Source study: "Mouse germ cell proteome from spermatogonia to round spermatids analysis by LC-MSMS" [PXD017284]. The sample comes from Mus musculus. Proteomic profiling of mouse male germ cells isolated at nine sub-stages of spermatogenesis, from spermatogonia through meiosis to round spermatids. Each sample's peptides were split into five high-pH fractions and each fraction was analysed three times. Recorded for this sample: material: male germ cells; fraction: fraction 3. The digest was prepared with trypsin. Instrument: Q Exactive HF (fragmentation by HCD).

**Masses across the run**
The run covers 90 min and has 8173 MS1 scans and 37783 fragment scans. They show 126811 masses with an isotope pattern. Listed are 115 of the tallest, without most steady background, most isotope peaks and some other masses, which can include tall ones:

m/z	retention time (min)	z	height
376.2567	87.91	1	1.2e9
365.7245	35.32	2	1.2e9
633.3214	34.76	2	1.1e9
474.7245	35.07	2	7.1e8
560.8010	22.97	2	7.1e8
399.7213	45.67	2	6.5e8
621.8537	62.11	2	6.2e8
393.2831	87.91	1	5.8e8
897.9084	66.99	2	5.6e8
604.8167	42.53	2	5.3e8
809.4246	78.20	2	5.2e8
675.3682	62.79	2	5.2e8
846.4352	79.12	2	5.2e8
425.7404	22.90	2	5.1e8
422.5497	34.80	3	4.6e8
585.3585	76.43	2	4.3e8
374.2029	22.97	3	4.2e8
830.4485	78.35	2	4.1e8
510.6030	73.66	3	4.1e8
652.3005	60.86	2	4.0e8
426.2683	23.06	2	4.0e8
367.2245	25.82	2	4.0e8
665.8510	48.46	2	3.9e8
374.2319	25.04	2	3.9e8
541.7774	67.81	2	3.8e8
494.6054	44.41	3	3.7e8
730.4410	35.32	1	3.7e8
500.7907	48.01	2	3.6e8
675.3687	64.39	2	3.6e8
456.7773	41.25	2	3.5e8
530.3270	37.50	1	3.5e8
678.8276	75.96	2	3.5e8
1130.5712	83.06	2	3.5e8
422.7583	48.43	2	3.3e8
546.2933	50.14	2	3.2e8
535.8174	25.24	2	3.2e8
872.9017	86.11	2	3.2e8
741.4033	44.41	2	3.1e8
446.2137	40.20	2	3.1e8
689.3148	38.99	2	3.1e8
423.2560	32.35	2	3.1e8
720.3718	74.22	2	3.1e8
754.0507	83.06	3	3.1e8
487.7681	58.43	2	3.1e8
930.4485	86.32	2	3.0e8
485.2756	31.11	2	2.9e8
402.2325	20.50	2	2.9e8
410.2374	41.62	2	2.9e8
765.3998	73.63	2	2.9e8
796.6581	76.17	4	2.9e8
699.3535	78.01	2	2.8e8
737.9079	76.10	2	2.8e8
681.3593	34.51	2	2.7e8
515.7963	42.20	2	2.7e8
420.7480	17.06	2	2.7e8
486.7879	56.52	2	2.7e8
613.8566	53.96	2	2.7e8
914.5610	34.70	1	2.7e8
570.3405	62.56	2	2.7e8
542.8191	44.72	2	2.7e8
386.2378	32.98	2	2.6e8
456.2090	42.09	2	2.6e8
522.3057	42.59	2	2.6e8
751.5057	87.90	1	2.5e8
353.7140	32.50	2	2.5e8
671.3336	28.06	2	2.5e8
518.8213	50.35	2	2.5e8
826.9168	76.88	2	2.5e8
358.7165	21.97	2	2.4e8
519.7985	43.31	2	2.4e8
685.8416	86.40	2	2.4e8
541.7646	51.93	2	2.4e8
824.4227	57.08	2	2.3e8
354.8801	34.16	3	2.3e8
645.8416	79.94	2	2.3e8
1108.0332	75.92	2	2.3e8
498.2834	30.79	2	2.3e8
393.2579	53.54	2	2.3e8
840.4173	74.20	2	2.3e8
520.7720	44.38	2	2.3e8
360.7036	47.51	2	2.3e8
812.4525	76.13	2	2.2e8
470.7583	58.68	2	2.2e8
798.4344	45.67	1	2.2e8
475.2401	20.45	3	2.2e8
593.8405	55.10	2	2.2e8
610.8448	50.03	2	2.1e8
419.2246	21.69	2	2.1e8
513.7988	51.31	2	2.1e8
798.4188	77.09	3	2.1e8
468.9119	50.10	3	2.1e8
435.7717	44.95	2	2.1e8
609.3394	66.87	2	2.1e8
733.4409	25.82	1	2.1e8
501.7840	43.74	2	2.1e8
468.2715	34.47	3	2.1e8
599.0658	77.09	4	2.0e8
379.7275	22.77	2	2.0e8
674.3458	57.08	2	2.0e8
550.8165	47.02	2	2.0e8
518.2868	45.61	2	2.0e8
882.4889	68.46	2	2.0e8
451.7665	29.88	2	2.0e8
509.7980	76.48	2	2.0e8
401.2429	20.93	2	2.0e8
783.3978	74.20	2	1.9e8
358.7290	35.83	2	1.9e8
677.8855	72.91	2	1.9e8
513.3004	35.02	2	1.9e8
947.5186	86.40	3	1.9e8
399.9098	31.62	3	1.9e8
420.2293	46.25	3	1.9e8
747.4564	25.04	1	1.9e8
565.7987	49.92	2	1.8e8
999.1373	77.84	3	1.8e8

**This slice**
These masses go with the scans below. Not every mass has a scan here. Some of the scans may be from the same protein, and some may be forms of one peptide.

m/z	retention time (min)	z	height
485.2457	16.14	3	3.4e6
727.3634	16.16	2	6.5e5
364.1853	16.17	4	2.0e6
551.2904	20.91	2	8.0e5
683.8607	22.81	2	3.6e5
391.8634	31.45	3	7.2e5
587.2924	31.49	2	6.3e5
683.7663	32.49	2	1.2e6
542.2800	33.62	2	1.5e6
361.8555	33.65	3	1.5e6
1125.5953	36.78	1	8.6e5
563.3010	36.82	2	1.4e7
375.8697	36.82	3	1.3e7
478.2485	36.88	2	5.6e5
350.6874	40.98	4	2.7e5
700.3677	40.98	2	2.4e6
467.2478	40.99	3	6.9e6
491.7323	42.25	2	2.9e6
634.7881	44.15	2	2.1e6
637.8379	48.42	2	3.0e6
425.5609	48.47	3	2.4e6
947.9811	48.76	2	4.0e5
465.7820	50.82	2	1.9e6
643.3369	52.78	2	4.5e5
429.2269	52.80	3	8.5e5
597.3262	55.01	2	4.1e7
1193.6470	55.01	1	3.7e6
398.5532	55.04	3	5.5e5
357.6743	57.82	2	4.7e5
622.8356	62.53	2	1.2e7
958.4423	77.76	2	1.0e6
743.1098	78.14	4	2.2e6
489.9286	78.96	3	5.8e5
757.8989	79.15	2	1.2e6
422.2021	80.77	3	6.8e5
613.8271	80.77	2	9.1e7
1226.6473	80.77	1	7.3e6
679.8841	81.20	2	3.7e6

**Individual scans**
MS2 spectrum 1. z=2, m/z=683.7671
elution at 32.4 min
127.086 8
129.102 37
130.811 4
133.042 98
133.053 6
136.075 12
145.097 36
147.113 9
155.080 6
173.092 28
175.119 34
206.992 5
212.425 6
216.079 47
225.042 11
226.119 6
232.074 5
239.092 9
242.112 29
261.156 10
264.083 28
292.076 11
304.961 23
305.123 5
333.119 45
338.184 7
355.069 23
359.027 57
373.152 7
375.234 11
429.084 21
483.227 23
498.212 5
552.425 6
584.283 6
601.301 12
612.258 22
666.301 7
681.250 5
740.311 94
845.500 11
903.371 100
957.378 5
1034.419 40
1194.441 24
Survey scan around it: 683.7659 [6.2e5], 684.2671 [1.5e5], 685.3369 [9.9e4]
Proposed peptide: TAC(+57.02)MYGANC(+57.02)YR (confident)
Ion assignments:
y1 175.119
y2 338.184
y3 498.212
y4 612.258
y6 740.311
y7 903.371
y8 1034.419
y9 1194.441
b2 173.092
b3 333.119
b2-H2O 155.080
a2 145.097
a3 305.123
internal AC(+57.02) 232.074
internal C(+57.02)M-CO 264.083
internal C(+57.02)M 292.076
Imm-C(cam) 133.042
Imm-Y 136.075

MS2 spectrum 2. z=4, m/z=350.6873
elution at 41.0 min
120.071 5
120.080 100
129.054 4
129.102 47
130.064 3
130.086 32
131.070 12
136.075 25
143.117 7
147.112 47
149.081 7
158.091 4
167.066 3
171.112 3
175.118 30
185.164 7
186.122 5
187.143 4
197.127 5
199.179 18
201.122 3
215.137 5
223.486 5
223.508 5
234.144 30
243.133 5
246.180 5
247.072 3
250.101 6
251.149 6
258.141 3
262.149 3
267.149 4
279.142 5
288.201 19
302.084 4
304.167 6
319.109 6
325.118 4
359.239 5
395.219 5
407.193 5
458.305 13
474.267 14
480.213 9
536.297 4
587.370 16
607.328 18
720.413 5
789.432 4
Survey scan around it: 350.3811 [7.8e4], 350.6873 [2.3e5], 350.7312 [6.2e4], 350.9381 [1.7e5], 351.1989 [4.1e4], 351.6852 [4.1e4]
Proposed peptide: HRLEAISIMDSK (confident)
Ion assignments:
y1 147.112
y2 234.144
y4 480.213
b4 536.297
b5 607.328
b5 2+ 304.167
b6 720.413
y1-H2O 129.102
y1-NH3 130.086
b7-H2O 789.432
b7-H2O 2+ 395.219

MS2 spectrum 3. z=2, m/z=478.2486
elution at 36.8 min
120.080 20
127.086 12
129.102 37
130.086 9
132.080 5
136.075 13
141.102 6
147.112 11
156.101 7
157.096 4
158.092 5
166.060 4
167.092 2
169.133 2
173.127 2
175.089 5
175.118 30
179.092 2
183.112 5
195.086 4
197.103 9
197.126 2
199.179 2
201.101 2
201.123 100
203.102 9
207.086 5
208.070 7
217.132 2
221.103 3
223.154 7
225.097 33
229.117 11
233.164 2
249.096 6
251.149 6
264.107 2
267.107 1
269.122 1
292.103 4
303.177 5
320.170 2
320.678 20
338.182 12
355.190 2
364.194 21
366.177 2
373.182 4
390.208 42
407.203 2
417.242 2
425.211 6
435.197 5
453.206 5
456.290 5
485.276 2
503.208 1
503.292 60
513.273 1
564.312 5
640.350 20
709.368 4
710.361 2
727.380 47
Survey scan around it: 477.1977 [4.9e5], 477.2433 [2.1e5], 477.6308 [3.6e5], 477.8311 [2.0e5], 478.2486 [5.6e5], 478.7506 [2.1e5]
Proposed peptide: DISHISQR (confident)
Ion assignments:
y1 175.118
y2 303.177
y3 390.208
y4 503.292
y5 640.350
y5 2+ 320.678
y6 727.380
y6 2+ 364.194
b2 229.117
b4 453.206
y1-NH3 158.092
y3-NH3 373.182
y4-H2O 485.276
y6-H2O 709.368
y6-NH3 710.361
y6-H2O 2+ 355.190
b4-H2O 435.197
a2 201.123
a4 425.211
internal SH-CO 197.103
internal SH-H2O 207.086
internal HI-CO 223.154
internal SH 225.097
internal HI 251.149
internal ISH-H2O 320.170
internal ISH 338.182

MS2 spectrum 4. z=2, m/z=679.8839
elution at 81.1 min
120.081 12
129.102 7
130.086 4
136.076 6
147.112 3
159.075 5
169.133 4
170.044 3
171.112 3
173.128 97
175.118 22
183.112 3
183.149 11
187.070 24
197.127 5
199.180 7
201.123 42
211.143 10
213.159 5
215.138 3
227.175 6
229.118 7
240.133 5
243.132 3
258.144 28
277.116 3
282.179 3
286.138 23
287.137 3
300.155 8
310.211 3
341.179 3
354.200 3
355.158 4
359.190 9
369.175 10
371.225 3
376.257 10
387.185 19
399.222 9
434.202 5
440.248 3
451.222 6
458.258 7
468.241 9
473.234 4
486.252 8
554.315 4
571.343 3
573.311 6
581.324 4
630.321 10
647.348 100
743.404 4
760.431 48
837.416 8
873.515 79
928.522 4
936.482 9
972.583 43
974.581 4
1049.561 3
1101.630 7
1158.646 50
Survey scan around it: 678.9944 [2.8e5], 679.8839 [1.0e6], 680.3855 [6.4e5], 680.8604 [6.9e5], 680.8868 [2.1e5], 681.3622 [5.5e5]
Proposed peptide: SLGEVLLPVFER (confident)
Ion assignments:
y1 175.118
y5 647.348
y6 760.431
y7 873.515
y8 972.583
y9 1101.630
y10 1158.646
b2 201.123
b3 258.144
b4 387.185
b5 486.252
y2-NH3 287.137
y3-NH3 434.202
y5-NH3 630.321
y6-NH3 743.404
b2-H2O 183.112
b3-H2O 240.133
b4-H2O 369.175
b5-H2O 468.241
b6-H2O 581.324
a2 173.128
a4 359.190
a5 458.258
internal GE-CO 159.075
internal PV-CO 169.133
internal LG 171.112
internal LP-CO 183.149
internal GE 187.070
internal PV 197.127
internal LL-CO 199.180
internal LP 211.143
internal VL 213.159
internal LL 227.175
internal EV 229.118
internal FE 277.116
internal GEV 286.138
internal LGE 300.155
internal LPV 310.211
internal LGEV 399.222
internal PVFE 473.234
Imm-F 120.081

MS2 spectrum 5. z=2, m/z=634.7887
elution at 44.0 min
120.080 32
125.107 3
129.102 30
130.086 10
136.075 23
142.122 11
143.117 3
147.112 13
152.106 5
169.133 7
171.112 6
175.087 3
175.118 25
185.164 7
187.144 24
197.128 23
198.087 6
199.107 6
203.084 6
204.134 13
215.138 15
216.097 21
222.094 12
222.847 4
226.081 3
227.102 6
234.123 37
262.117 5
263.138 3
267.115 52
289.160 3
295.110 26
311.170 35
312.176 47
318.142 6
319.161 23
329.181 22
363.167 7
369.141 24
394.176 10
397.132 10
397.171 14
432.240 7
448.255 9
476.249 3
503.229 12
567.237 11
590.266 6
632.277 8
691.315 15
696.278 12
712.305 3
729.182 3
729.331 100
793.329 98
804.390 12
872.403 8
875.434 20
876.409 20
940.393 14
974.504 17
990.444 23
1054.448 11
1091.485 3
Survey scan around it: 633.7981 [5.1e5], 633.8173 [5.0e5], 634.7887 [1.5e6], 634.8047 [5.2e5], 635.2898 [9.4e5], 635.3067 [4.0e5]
Proposed peptide: LTNFPEMM(+15.99)NR (tentative); LTNFPEM(+15.99)MNR (tentative)
Ion assignments (first sequence):
y1 175.118
y2 289.160
y4 567.237
y5 696.278
y6 793.329
y6 2+ 397.171
y7 940.393
y8 1054.448
b2 215.138
b3 329.181
b4 476.249
y5-CH4SO 632.277
y6-CH4SO 729.331
y8-CH4SO 990.444
y9-CH4SO 1091.485
b2-H2O 197.128
b3-H2O 311.170
a2 187.144
a4 448.255
internal TNF 363.167
Imm-F 120.080

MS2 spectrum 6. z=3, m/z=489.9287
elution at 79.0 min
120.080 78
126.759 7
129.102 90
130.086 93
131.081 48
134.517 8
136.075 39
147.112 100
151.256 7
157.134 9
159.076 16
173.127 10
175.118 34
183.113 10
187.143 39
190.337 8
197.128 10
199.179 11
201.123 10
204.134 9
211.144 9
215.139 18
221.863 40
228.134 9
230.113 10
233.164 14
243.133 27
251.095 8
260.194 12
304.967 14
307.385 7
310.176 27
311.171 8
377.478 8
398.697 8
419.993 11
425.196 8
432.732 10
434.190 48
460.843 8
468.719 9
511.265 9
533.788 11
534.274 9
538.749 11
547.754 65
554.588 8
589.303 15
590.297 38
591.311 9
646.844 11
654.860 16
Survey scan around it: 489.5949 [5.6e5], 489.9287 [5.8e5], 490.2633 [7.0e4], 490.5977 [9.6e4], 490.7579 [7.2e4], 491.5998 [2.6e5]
Proposed peptide: unknown

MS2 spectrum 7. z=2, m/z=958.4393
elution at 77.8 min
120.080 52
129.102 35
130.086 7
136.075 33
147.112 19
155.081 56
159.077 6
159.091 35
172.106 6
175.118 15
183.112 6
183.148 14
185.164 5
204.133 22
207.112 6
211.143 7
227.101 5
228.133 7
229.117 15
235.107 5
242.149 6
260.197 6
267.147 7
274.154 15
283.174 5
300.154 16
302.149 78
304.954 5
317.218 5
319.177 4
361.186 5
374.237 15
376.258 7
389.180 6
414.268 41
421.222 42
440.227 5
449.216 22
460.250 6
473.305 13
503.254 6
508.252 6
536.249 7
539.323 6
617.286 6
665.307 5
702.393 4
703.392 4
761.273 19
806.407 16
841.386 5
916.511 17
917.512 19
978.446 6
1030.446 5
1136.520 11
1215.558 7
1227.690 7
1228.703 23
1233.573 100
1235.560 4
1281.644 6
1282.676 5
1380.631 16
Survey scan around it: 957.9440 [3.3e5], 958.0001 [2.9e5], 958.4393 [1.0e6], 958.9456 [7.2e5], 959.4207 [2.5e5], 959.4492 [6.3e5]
Proposed peptide: FSPGFFPGTGDMSDVGLGK (confident)
Ion assignments:
y1 147.112
y2 204.133
y3 317.218
y4 374.237
y5 473.305
y8 806.407
y10 978.446
y12 1136.520
y13 1233.573
y13 2+ 617.286
y14 1380.631
y17 2+ 841.386
b2 235.107
b4 389.180
b5 536.249
y1-H2O 129.102
y1-NH3 130.086
y13-H2O 1215.558
b6-H2O 665.307
a2 207.112
a4 361.186
a5 508.252
internal GLG 228.133
internal PGF 302.149
internal PGFF 449.216
Imm-F 120.080

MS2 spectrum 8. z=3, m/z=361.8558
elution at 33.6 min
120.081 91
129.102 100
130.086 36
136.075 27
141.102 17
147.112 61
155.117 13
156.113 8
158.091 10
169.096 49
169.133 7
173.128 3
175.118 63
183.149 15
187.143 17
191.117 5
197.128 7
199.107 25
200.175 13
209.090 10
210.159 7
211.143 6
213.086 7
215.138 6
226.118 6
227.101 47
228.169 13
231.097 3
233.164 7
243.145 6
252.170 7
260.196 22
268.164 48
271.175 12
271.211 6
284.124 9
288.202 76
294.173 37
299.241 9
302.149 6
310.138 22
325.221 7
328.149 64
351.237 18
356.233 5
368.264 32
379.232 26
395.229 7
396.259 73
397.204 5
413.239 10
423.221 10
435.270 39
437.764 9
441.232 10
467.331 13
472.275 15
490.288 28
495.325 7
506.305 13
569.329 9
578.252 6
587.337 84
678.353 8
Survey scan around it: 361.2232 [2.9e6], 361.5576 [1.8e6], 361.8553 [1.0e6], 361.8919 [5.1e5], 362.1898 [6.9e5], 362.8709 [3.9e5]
Proposed peptide: NKYGDAFIR (confident)
Ion assignments:
y1 175.118
y2 288.202
y3 435.270
y4 506.305
y6 678.353
b2 243.145
b5 578.252
y1-NH3 158.091
y2-NH3 271.175
b2-NH3 226.118
Imm-F 120.081
Imm-Y 136.075

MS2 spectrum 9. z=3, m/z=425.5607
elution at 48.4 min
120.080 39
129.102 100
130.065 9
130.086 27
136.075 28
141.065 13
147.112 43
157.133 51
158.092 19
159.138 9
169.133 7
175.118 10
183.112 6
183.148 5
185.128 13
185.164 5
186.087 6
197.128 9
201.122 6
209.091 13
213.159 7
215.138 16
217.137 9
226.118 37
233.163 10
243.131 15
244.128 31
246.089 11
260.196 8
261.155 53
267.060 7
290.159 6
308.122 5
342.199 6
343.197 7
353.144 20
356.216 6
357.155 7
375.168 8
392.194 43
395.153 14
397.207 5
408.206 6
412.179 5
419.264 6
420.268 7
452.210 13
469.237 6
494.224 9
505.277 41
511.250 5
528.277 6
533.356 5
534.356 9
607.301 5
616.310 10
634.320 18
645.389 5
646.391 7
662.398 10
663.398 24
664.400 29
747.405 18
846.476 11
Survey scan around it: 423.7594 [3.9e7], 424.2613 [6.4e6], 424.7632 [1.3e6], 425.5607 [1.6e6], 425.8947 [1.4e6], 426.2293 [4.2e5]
Proposed peptide: NADKVLELMNK (confident)
Ion assignments:
y1 147.112
y2 261.155
y3 392.194
y4 505.277
y5 634.320
y6 747.405
y7 846.476
b2 186.087
b5 528.277
y1-H2O 129.102
y1-NH3 130.086
y2-NH3 244.128
y3-NH3 375.168
y5-H2O 616.310
b4-NH3 412.179
b5-NH3 511.250
a2 158.092
internal VLE 342.199
internal DKV 343.197
internal LEL 356.216

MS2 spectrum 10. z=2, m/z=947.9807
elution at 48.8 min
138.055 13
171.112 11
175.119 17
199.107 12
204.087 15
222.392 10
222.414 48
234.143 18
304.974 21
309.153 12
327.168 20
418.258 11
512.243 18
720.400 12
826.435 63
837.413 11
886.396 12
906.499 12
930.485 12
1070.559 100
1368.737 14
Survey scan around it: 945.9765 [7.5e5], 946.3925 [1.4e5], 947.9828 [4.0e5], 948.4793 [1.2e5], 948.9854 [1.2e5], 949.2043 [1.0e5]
Proposed peptide: AEPTQNALPFPHSSAISK (fairly confident)
Ion assignments:
y2 234.143
y4 418.258
y8 826.435
y10 1070.559
y13 1368.737
internal PT-CO 171.112
internal PT 199.107
internal PTQNA 512.243

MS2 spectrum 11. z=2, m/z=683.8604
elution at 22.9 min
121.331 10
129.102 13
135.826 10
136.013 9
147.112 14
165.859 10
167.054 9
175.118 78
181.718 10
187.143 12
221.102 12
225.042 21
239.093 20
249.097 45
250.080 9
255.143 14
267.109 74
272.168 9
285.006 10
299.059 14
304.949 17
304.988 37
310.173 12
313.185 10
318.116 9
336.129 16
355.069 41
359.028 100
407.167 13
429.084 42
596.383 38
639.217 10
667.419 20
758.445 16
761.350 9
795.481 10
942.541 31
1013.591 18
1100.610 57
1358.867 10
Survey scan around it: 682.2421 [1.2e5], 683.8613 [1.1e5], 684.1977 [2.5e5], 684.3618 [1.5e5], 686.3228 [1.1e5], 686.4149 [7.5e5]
Proposed peptide: EHSAFQAPPVKR (confident)
Ion assignments:
y1 175.118
y5 596.383
y6 667.419
y7 795.481
y8 942.541
y9 1013.591
y10 1100.610
b2 267.109
b2-H2O 249.097
b3-H2O 336.129
b4-H2O 407.167

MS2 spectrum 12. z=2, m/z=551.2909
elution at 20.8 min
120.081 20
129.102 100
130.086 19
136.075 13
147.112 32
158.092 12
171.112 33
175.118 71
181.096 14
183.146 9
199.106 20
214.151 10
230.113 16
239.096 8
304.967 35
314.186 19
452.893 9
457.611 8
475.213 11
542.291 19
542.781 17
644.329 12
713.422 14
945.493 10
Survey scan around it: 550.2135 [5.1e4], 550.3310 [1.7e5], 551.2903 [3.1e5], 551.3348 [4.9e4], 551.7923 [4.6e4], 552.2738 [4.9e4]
Proposed peptide: none found

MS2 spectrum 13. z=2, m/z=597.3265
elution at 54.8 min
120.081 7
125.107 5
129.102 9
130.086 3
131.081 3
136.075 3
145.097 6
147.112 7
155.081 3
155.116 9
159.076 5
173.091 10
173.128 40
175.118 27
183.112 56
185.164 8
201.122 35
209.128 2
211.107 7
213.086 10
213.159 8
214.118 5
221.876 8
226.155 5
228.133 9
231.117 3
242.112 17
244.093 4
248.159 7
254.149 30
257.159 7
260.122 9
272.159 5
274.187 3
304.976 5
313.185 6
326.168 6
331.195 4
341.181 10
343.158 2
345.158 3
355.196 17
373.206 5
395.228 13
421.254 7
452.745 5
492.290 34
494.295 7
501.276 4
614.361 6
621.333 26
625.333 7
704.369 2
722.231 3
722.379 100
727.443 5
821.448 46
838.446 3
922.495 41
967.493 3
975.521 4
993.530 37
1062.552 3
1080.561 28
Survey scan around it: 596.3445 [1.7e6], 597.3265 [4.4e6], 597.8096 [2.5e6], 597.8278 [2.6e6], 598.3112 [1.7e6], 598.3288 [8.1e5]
Proposed peptide: LSATVTEAFVR (confident)
Ion assignments:
y1 175.118
y2 274.187
y3 421.254
y4 492.290
y5 621.333
y6 722.379
y7 821.448
y8 922.495
y9 993.530
y10 1080.561
b2 201.122
b3 272.159
b4 373.206
y2-NH3 257.159
y6-H2O 704.369
y8-H2O 2+ 452.745
y9-H2O 975.521
y10-H2O 1062.552
b2-H2O 183.112
b3-H2O 254.149
b4-H2O 355.196
a2 173.128
internal SA-CO 131.081
internal AT-CO 145.097
internal AT-H2O 155.081
internal SA 159.076
internal AT 173.091
internal SAT-H2O 242.112
internal SAT 260.122
Imm-F 120.081
Looks chimeric with: LNENVMVFTK [z=2] - y1 147.112, b2 228.133, y2 248.159, y3 395.228, y4 494.295, y5 625.333, y7 838.446, y8 967.493

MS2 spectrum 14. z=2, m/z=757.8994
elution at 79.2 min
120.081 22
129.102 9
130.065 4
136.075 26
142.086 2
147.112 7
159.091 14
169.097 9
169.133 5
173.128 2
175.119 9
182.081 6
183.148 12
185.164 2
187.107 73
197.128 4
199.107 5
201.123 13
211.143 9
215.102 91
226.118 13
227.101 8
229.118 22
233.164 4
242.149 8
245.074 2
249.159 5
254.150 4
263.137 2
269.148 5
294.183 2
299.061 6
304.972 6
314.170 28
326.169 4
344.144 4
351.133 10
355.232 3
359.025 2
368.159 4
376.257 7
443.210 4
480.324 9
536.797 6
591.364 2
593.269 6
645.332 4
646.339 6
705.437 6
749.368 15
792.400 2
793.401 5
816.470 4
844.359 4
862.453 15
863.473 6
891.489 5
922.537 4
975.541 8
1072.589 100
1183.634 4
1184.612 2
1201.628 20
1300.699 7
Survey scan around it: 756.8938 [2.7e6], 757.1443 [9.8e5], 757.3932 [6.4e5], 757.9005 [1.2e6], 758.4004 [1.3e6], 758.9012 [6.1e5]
Proposed peptide: DVVEPLLRPQWY (confident)
Ion assignments:
y1 182.081
y2 368.159
y4 593.269
y5 749.368
y6 862.453
y7 975.541
y8 1072.589
y8 2+ 536.797
y9 1201.628
y10 1300.699
b2 215.102
b3 314.170
b4 443.210
b8 922.537
y9-NH3 1184.612
a2 187.107
internal PL-CO 183.148
internal EP-CO 199.107
internal VE-CO 201.123
internal PL 211.143
internal PQ 226.118
internal EP 227.101
internal VE 229.118
internal VEP 326.169
internal PLLR 480.324
internal PLLRPQ 705.437
Imm-Y 136.075
Imm-W 159.091

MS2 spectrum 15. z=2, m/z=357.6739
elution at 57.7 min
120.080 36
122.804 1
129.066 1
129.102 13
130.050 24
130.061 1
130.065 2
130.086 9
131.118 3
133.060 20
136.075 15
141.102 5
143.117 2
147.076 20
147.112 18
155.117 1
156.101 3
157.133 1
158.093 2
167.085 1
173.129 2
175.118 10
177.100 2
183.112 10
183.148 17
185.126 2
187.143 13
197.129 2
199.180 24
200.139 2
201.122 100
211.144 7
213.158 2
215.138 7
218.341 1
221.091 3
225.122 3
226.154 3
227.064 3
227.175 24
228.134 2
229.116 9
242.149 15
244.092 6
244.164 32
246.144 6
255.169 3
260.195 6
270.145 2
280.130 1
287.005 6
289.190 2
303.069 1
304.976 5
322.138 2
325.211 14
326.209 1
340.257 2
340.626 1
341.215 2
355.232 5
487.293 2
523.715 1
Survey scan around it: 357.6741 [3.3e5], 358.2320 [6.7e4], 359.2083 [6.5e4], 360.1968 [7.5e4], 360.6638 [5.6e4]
Proposed peptide: no peptide assigned

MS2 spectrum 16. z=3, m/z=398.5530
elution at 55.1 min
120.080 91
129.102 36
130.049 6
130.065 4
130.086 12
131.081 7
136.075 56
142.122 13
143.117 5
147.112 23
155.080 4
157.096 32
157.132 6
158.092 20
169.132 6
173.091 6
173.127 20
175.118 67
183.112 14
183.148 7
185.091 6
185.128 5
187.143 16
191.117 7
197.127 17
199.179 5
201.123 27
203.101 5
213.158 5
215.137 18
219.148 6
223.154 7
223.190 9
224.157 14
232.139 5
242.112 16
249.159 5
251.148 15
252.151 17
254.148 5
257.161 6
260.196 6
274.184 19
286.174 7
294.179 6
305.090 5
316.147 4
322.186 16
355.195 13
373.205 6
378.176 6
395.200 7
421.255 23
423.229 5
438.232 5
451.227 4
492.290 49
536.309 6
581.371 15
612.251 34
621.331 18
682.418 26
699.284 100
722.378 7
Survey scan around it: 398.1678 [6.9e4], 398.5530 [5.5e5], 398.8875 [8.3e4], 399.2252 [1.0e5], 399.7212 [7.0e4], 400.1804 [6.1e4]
Same neutral mass as scan 13, in a different charge state and at about the same time. The peaks in common include that scan's b2, b4, y1, y2, y3, y4, y5 and y6.
Proposed peptide: LSATVTEAFVR (confident)
Ion assignments:
y1 175.118
y2 274.184
y3 421.255
y4 492.290
y5 621.331
y6 722.378
b2 201.123
b4 373.205
y1-NH3 158.092
y2-NH3 257.161
b2-H2O 183.112
b3-H2O 254.148
b4-H2O 355.195
a2 173.127
Imm-F 120.080

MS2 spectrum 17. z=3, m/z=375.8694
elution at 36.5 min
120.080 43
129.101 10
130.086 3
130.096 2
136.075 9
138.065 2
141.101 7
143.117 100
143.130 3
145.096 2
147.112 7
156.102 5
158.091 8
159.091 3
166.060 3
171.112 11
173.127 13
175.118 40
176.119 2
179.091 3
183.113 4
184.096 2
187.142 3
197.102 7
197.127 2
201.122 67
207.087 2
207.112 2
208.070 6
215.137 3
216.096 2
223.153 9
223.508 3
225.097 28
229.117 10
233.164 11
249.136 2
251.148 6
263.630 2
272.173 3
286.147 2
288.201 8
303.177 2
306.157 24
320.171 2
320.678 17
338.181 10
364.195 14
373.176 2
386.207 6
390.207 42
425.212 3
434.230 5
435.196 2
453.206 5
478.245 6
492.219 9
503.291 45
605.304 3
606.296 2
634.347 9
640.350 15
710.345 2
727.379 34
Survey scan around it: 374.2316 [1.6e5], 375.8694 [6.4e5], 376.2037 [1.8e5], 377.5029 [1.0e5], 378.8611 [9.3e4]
Compared with scan 3, the neutral mass is about 170.10 Da heavier. Shared peaks include scan 3's y1, y2, y3, y4, y5, y5 2+, y6 and y6 2+.
Proposed peptide: GLDISHISQR (confident)
Ion assignments:
y1 175.118
y2 303.177
y3 390.207
y4 503.291
y5 640.350
y5 2+ 320.678
y6 727.379
y6 2+ 364.195
y8 2+ 478.245
b2 171.112
y1-NH3 158.091
y2-NH3 286.147
y3-NH3 373.176
b6-H2O 605.304
a2 143.117
internal IS-CO 173.127
internal IS-H2O 183.113
internal SH-CO 197.102
internal IS 201.122
internal SH-H2O 207.087
internal SQ 216.096
internal HI-CO 223.153
internal SH 225.097
internal LD 229.117
internal HI 251.148
internal ISH-H2O 320.171
internal ISH 338.181
internal SHIS 425.212
internal DISH 453.206
y1 iso1 176.119

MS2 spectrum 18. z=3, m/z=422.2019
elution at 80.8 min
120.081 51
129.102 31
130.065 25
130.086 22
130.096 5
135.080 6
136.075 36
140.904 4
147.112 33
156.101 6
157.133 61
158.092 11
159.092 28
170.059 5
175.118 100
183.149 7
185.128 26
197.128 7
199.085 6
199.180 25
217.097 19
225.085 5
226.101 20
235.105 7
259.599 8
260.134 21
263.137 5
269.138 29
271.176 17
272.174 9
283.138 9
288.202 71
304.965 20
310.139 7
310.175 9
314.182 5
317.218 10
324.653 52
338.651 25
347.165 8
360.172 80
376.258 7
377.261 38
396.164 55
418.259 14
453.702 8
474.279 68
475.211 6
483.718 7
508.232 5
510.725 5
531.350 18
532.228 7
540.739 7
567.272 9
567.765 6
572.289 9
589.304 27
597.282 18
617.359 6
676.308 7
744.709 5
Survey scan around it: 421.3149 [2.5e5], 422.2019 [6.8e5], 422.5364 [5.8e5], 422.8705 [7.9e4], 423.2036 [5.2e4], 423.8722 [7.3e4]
Proposed peptide: ALNPLEDWLR and a calcium ion in place of two protons (+37.947 Da), position not fixed by the fragments (fairly confident)
Ion assignments:
y1 175.118
y2 288.202
y3 474.279
y4 589.304
y7 2+ 483.718
y8 2+ 540.739
y9 2+ 597.282
b2 185.128
y1-NH3 158.092
y4-NH3 572.289
y7-NH3 2+ 475.211
y8-NH3 2+ 532.228
a2 157.133
a3 271.176
Imm-W 159.092

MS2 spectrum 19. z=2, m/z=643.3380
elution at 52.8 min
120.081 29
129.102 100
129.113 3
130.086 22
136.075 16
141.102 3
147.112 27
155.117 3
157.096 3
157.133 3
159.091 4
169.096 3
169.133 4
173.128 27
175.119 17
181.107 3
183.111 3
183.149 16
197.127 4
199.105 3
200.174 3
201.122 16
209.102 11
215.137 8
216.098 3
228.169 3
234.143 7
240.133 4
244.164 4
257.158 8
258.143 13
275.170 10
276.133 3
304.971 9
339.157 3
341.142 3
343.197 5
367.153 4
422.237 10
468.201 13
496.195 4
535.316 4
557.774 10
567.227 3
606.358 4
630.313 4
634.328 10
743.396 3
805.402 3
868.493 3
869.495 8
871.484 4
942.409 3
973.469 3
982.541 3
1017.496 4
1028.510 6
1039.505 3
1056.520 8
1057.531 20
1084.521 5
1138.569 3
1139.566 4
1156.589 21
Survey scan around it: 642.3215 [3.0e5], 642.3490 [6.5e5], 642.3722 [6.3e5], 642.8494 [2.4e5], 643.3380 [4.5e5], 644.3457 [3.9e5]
Proposed peptide: KVDEAIALFQK with an aluminium ion in place of three protons (+23.958 Da) (unlocalised) (fairly confident)
Ion assignments:
y1 147.112
y2 275.170
y3 422.237
y4 535.316
y5 606.358
b2 228.169
b3 343.197
b4 496.195
b5 567.227
b10 1139.566
y1-H2O 129.102
y1-NH3 130.086
y2-H2O 257.158
y2-NH3 258.143
a2 200.174
a4 468.201
precursor-H2O 2+ 634.328
Imm-F 120.081

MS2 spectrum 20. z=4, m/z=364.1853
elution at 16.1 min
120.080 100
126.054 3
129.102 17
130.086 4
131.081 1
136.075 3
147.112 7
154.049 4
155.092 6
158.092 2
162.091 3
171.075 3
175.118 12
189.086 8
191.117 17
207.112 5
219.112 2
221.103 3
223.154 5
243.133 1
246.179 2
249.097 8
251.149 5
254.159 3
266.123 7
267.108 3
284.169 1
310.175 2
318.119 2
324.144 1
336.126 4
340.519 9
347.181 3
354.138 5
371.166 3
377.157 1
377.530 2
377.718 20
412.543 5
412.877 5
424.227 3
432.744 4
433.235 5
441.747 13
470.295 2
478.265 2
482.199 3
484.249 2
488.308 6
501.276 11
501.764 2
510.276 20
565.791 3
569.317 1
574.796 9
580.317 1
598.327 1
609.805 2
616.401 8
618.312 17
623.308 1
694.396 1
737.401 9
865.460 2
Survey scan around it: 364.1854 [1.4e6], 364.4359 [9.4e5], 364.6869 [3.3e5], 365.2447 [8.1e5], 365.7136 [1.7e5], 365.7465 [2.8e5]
Proposed peptide: AFSEHQPRPTQR (confident)
Ion assignments:
y1 175.118
y4 501.276
y6 2+ 377.718
y7 2+ 441.747
y8 2+ 510.276
y8 3+ 340.519
y9 2+ 574.796
y10 2+ 618.312
y10 3+ 412.543
b2 219.112
y1-NH3 158.092
y4-NH3 484.249
y6-NH3 737.401
y7-NH3 865.460
y7-H2O 2+ 432.744
y7-NH3 2+ 433.235
y8-NH3 2+ 501.764
y9-H2O 2+ 565.791
y10-NH3 2+ 609.805
a2 191.117
internal EH-H2O 249.097
internal PR 254.159
internal HQ 266.123
internal EH 267.108
internal SEH-H2O 336.126
internal SEH 354.138
internal SEHQ 482.199
internal PRPTQ 580.317
Imm-F 120.080
y10 3+ iso1 412.877

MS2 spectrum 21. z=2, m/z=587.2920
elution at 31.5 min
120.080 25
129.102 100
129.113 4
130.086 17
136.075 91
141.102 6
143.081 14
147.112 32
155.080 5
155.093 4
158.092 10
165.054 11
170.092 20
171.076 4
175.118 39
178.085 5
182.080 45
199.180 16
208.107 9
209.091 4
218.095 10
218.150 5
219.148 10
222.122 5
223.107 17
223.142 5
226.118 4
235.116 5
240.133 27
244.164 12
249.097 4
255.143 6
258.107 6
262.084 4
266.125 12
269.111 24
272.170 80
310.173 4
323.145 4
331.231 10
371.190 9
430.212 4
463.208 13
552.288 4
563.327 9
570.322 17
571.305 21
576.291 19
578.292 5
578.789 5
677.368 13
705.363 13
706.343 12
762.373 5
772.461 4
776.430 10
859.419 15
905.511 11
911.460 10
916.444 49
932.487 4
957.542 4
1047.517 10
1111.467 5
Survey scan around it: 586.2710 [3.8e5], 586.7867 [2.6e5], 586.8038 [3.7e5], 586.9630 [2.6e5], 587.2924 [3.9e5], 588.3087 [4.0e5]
Proposed peptide: EKGPWLC(+57.02)QR (confident)
Ion assignments:
y1 175.118
y3 463.208
y4 576.291
y5 762.373
y6 859.419
y6 2+ 430.212
y7 916.444
y1-NH3 158.092
b2-H2O 240.133
precursor-H2O 2+ 578.292
Imm-R 129.113
precursor-H2O 2+ iso1 578.789

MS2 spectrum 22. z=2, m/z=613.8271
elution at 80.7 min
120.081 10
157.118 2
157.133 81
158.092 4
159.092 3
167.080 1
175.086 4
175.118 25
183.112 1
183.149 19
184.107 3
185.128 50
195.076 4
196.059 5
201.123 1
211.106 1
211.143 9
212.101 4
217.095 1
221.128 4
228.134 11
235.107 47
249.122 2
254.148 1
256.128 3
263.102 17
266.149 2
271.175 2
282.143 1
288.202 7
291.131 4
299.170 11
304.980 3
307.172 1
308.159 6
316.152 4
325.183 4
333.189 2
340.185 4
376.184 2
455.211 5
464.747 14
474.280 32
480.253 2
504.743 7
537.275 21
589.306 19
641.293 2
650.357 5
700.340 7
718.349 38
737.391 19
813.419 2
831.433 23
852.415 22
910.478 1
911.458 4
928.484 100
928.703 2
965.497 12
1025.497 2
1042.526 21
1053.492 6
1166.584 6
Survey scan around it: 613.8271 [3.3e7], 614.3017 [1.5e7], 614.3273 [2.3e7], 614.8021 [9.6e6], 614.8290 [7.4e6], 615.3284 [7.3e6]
Compared with scan 18, this peptide measures about 37.94 Da lighter. Recurring here: scan 18's b2, y1, y2, y3 and y4. Moved by the same mass, divided by the ion's charge: scan 18's y7 2+ to 464.747.
Proposed peptide: ALNPLEDWLR (confident)
Ion assignments:
y1 175.118
y2 288.202
y3 474.280
y4 589.306
y5 718.349
y6 831.433
y7 928.484
y7 2+ 464.747
y8 1042.526
b2 185.128
b3 299.170
y1-NH3 158.092
y5-H2O 700.340
y6-H2O 813.419
y7-H2O 910.478
y7-NH3 911.458
y8-NH3 1025.497
b3-NH3 282.143
a2 157.133
a3 271.175
internal PL-CO 183.149
internal NP-CO 184.107
internal PL 211.143
internal NP 212.101
internal LN 228.134
internal LNP 325.183
internal PLE 340.185
internal PLED 455.211
internal PLEDW 641.293
Imm-W 159.092

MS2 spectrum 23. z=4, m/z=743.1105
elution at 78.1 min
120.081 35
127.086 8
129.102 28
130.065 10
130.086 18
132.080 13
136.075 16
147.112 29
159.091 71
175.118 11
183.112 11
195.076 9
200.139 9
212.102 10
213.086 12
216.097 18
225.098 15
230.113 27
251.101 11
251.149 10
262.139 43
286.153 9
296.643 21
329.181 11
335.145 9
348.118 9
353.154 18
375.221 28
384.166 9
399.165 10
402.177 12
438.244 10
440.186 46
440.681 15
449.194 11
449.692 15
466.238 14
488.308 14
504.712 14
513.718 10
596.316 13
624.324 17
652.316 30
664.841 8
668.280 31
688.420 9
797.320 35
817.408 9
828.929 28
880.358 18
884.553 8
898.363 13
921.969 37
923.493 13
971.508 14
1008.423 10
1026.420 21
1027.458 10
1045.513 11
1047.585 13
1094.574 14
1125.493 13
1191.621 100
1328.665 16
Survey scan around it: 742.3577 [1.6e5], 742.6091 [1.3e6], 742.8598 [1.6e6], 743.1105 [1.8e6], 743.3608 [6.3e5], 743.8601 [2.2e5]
Proposed peptide: SQHSPMETQVWSQLHPGDSFSLLLDK isolated at M+2 (confident)
Ion assignments:
y1 147.112
y2 262.139
y3 375.221
y4 488.308
y6 688.420
y10 1094.574
y11 1191.621
y11 2+ 596.316
y12 1328.665
y12 2+ 664.841
y15 2+ 828.929
y16 2+ 921.969
y17 2+ 971.508
b2 216.097
b3 353.154
b4 440.186
b6 668.280
b7 797.320
b7 2+ 399.165
b8 898.363
b8 2+ 449.692
b9 1026.420
b9 2+ 513.718
b10 1125.493
y1-H2O 129.102
y1-NH3 130.086
b3-H2O 335.145
b8-H2O 880.358
b8-H2O 2+ 440.681
b9-H2O 1008.423
b9-H2O 2+ 504.712
internal TQ-H2O 212.102
internal HS 225.098
internal TQ 230.113
internal LH 251.149
internal VW 286.153
internal TQV 329.181
internal WSQ-H2O 384.166
internal WSQ 402.177
internal SQLH 466.238
Imm-F 120.081
Imm-W 159.091

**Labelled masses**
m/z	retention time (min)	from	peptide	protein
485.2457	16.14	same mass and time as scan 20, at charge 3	AFSEHQPRPTQR	Aplf
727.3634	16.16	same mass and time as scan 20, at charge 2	AFSEHQPRPTQR	Aplf
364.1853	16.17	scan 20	AFSEHQPRPTQR	Aplf
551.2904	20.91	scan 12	unassigned	-
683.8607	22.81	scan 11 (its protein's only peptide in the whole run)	EHSAFQAPPVKR	Tram1 (rests on one peptide)
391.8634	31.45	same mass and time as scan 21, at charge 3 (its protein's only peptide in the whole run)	EKGPWLC(+57.02)QR	Lbhd2 (rests on one peptide)
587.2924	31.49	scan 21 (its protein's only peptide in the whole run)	EKGPWLC(+57.02)QR	Lbhd2 (rests on one peptide)
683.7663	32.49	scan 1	TAC(+57.02)MYGANC(+57.02)YR	Aplf
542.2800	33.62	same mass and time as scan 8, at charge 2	NKYGDAFIR	Lsm6
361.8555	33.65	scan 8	NKYGDAFIR	Lsm6
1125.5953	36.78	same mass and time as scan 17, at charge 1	GLDISHISQR	Nup93
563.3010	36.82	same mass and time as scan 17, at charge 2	GLDISHISQR	Nup93
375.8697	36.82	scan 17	GLDISHISQR	Nup93
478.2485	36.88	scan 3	DISHISQR	Nup93
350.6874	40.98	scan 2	HRLEAISIMDSK	Vars1
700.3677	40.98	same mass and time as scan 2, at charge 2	HRLEAISIMDSK	Vars1
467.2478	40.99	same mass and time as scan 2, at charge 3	HRLEAISIMDSK	Vars1
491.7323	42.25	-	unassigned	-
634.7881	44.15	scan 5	LTNFPEMM(+15.99)NR (site uncertain)	Cops2
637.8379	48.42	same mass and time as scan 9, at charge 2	NADKVLELMNK	Nup93
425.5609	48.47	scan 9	NADKVLELMNK	Nup93
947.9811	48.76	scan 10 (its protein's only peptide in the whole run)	AEPTQNALPFPHSSAISK	a variant or close relative of Homer1 (rests on one peptide)
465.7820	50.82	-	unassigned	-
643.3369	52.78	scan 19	KVDEAIALFQK, carrying an aluminium ion in place of three protons (+23.958 Da) at an undetermined site	Vars1
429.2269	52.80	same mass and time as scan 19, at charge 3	KVDEAIALFQK plus an aluminium ion in place of three protons (+23.958 Da), site not determined	Vars1
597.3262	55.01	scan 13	LSATVTEAFVR	Vars1
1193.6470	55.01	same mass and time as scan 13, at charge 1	LSATVTEAFVR	Vars1
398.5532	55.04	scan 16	LSATVTEAFVR	Vars1
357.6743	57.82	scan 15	unassigned	-
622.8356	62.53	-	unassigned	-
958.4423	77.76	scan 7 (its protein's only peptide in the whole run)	FSPGFFPGTGDMSDVGLGK	Hdac8 (rests on one peptide)
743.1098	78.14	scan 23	SQHSPMETQVWSQLHPGDSFSLLLDK isolated at M+2	Aplf
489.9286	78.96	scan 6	unassigned	-
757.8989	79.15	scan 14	DVVEPLLRPQWY	Vars1
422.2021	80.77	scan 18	ALNPLEDWLR and a calcium ion in place of two protons (+37.947 Da), position not fixed by the fragments	Vars1
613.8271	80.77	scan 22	ALNPLEDWLR	Vars1
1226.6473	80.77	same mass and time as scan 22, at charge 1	ALNPLEDWLR	Vars1
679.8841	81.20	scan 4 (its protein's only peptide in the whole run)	SLGEVLLPVFER	Plekhg5 (rests on one peptide)

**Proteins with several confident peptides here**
- Scans 1, 20 and 23: 3 peptides of Aprataxin and PNK-like factor (Aplf, Q9D842). These scans cover residues 70-95, 171-182 and 372-382 of its 499 residues.
- Scans 2, 13, 14, 16, 18, 19 and 22: 5 peptides of Valine--tRNA ligase (Vars1, Q9Z1Q9). These scans cover residues 138-147, 450-460, 606-617, 667-678 and 1251-1261 of its 1263 residues.
- Scans 3, 9 and 17: 3 peptides of Nuclear pore complex protein Nup93 (Nup93, Q8BJ71). These scans cover residues 68-77 and 634-644 of its 819 residues.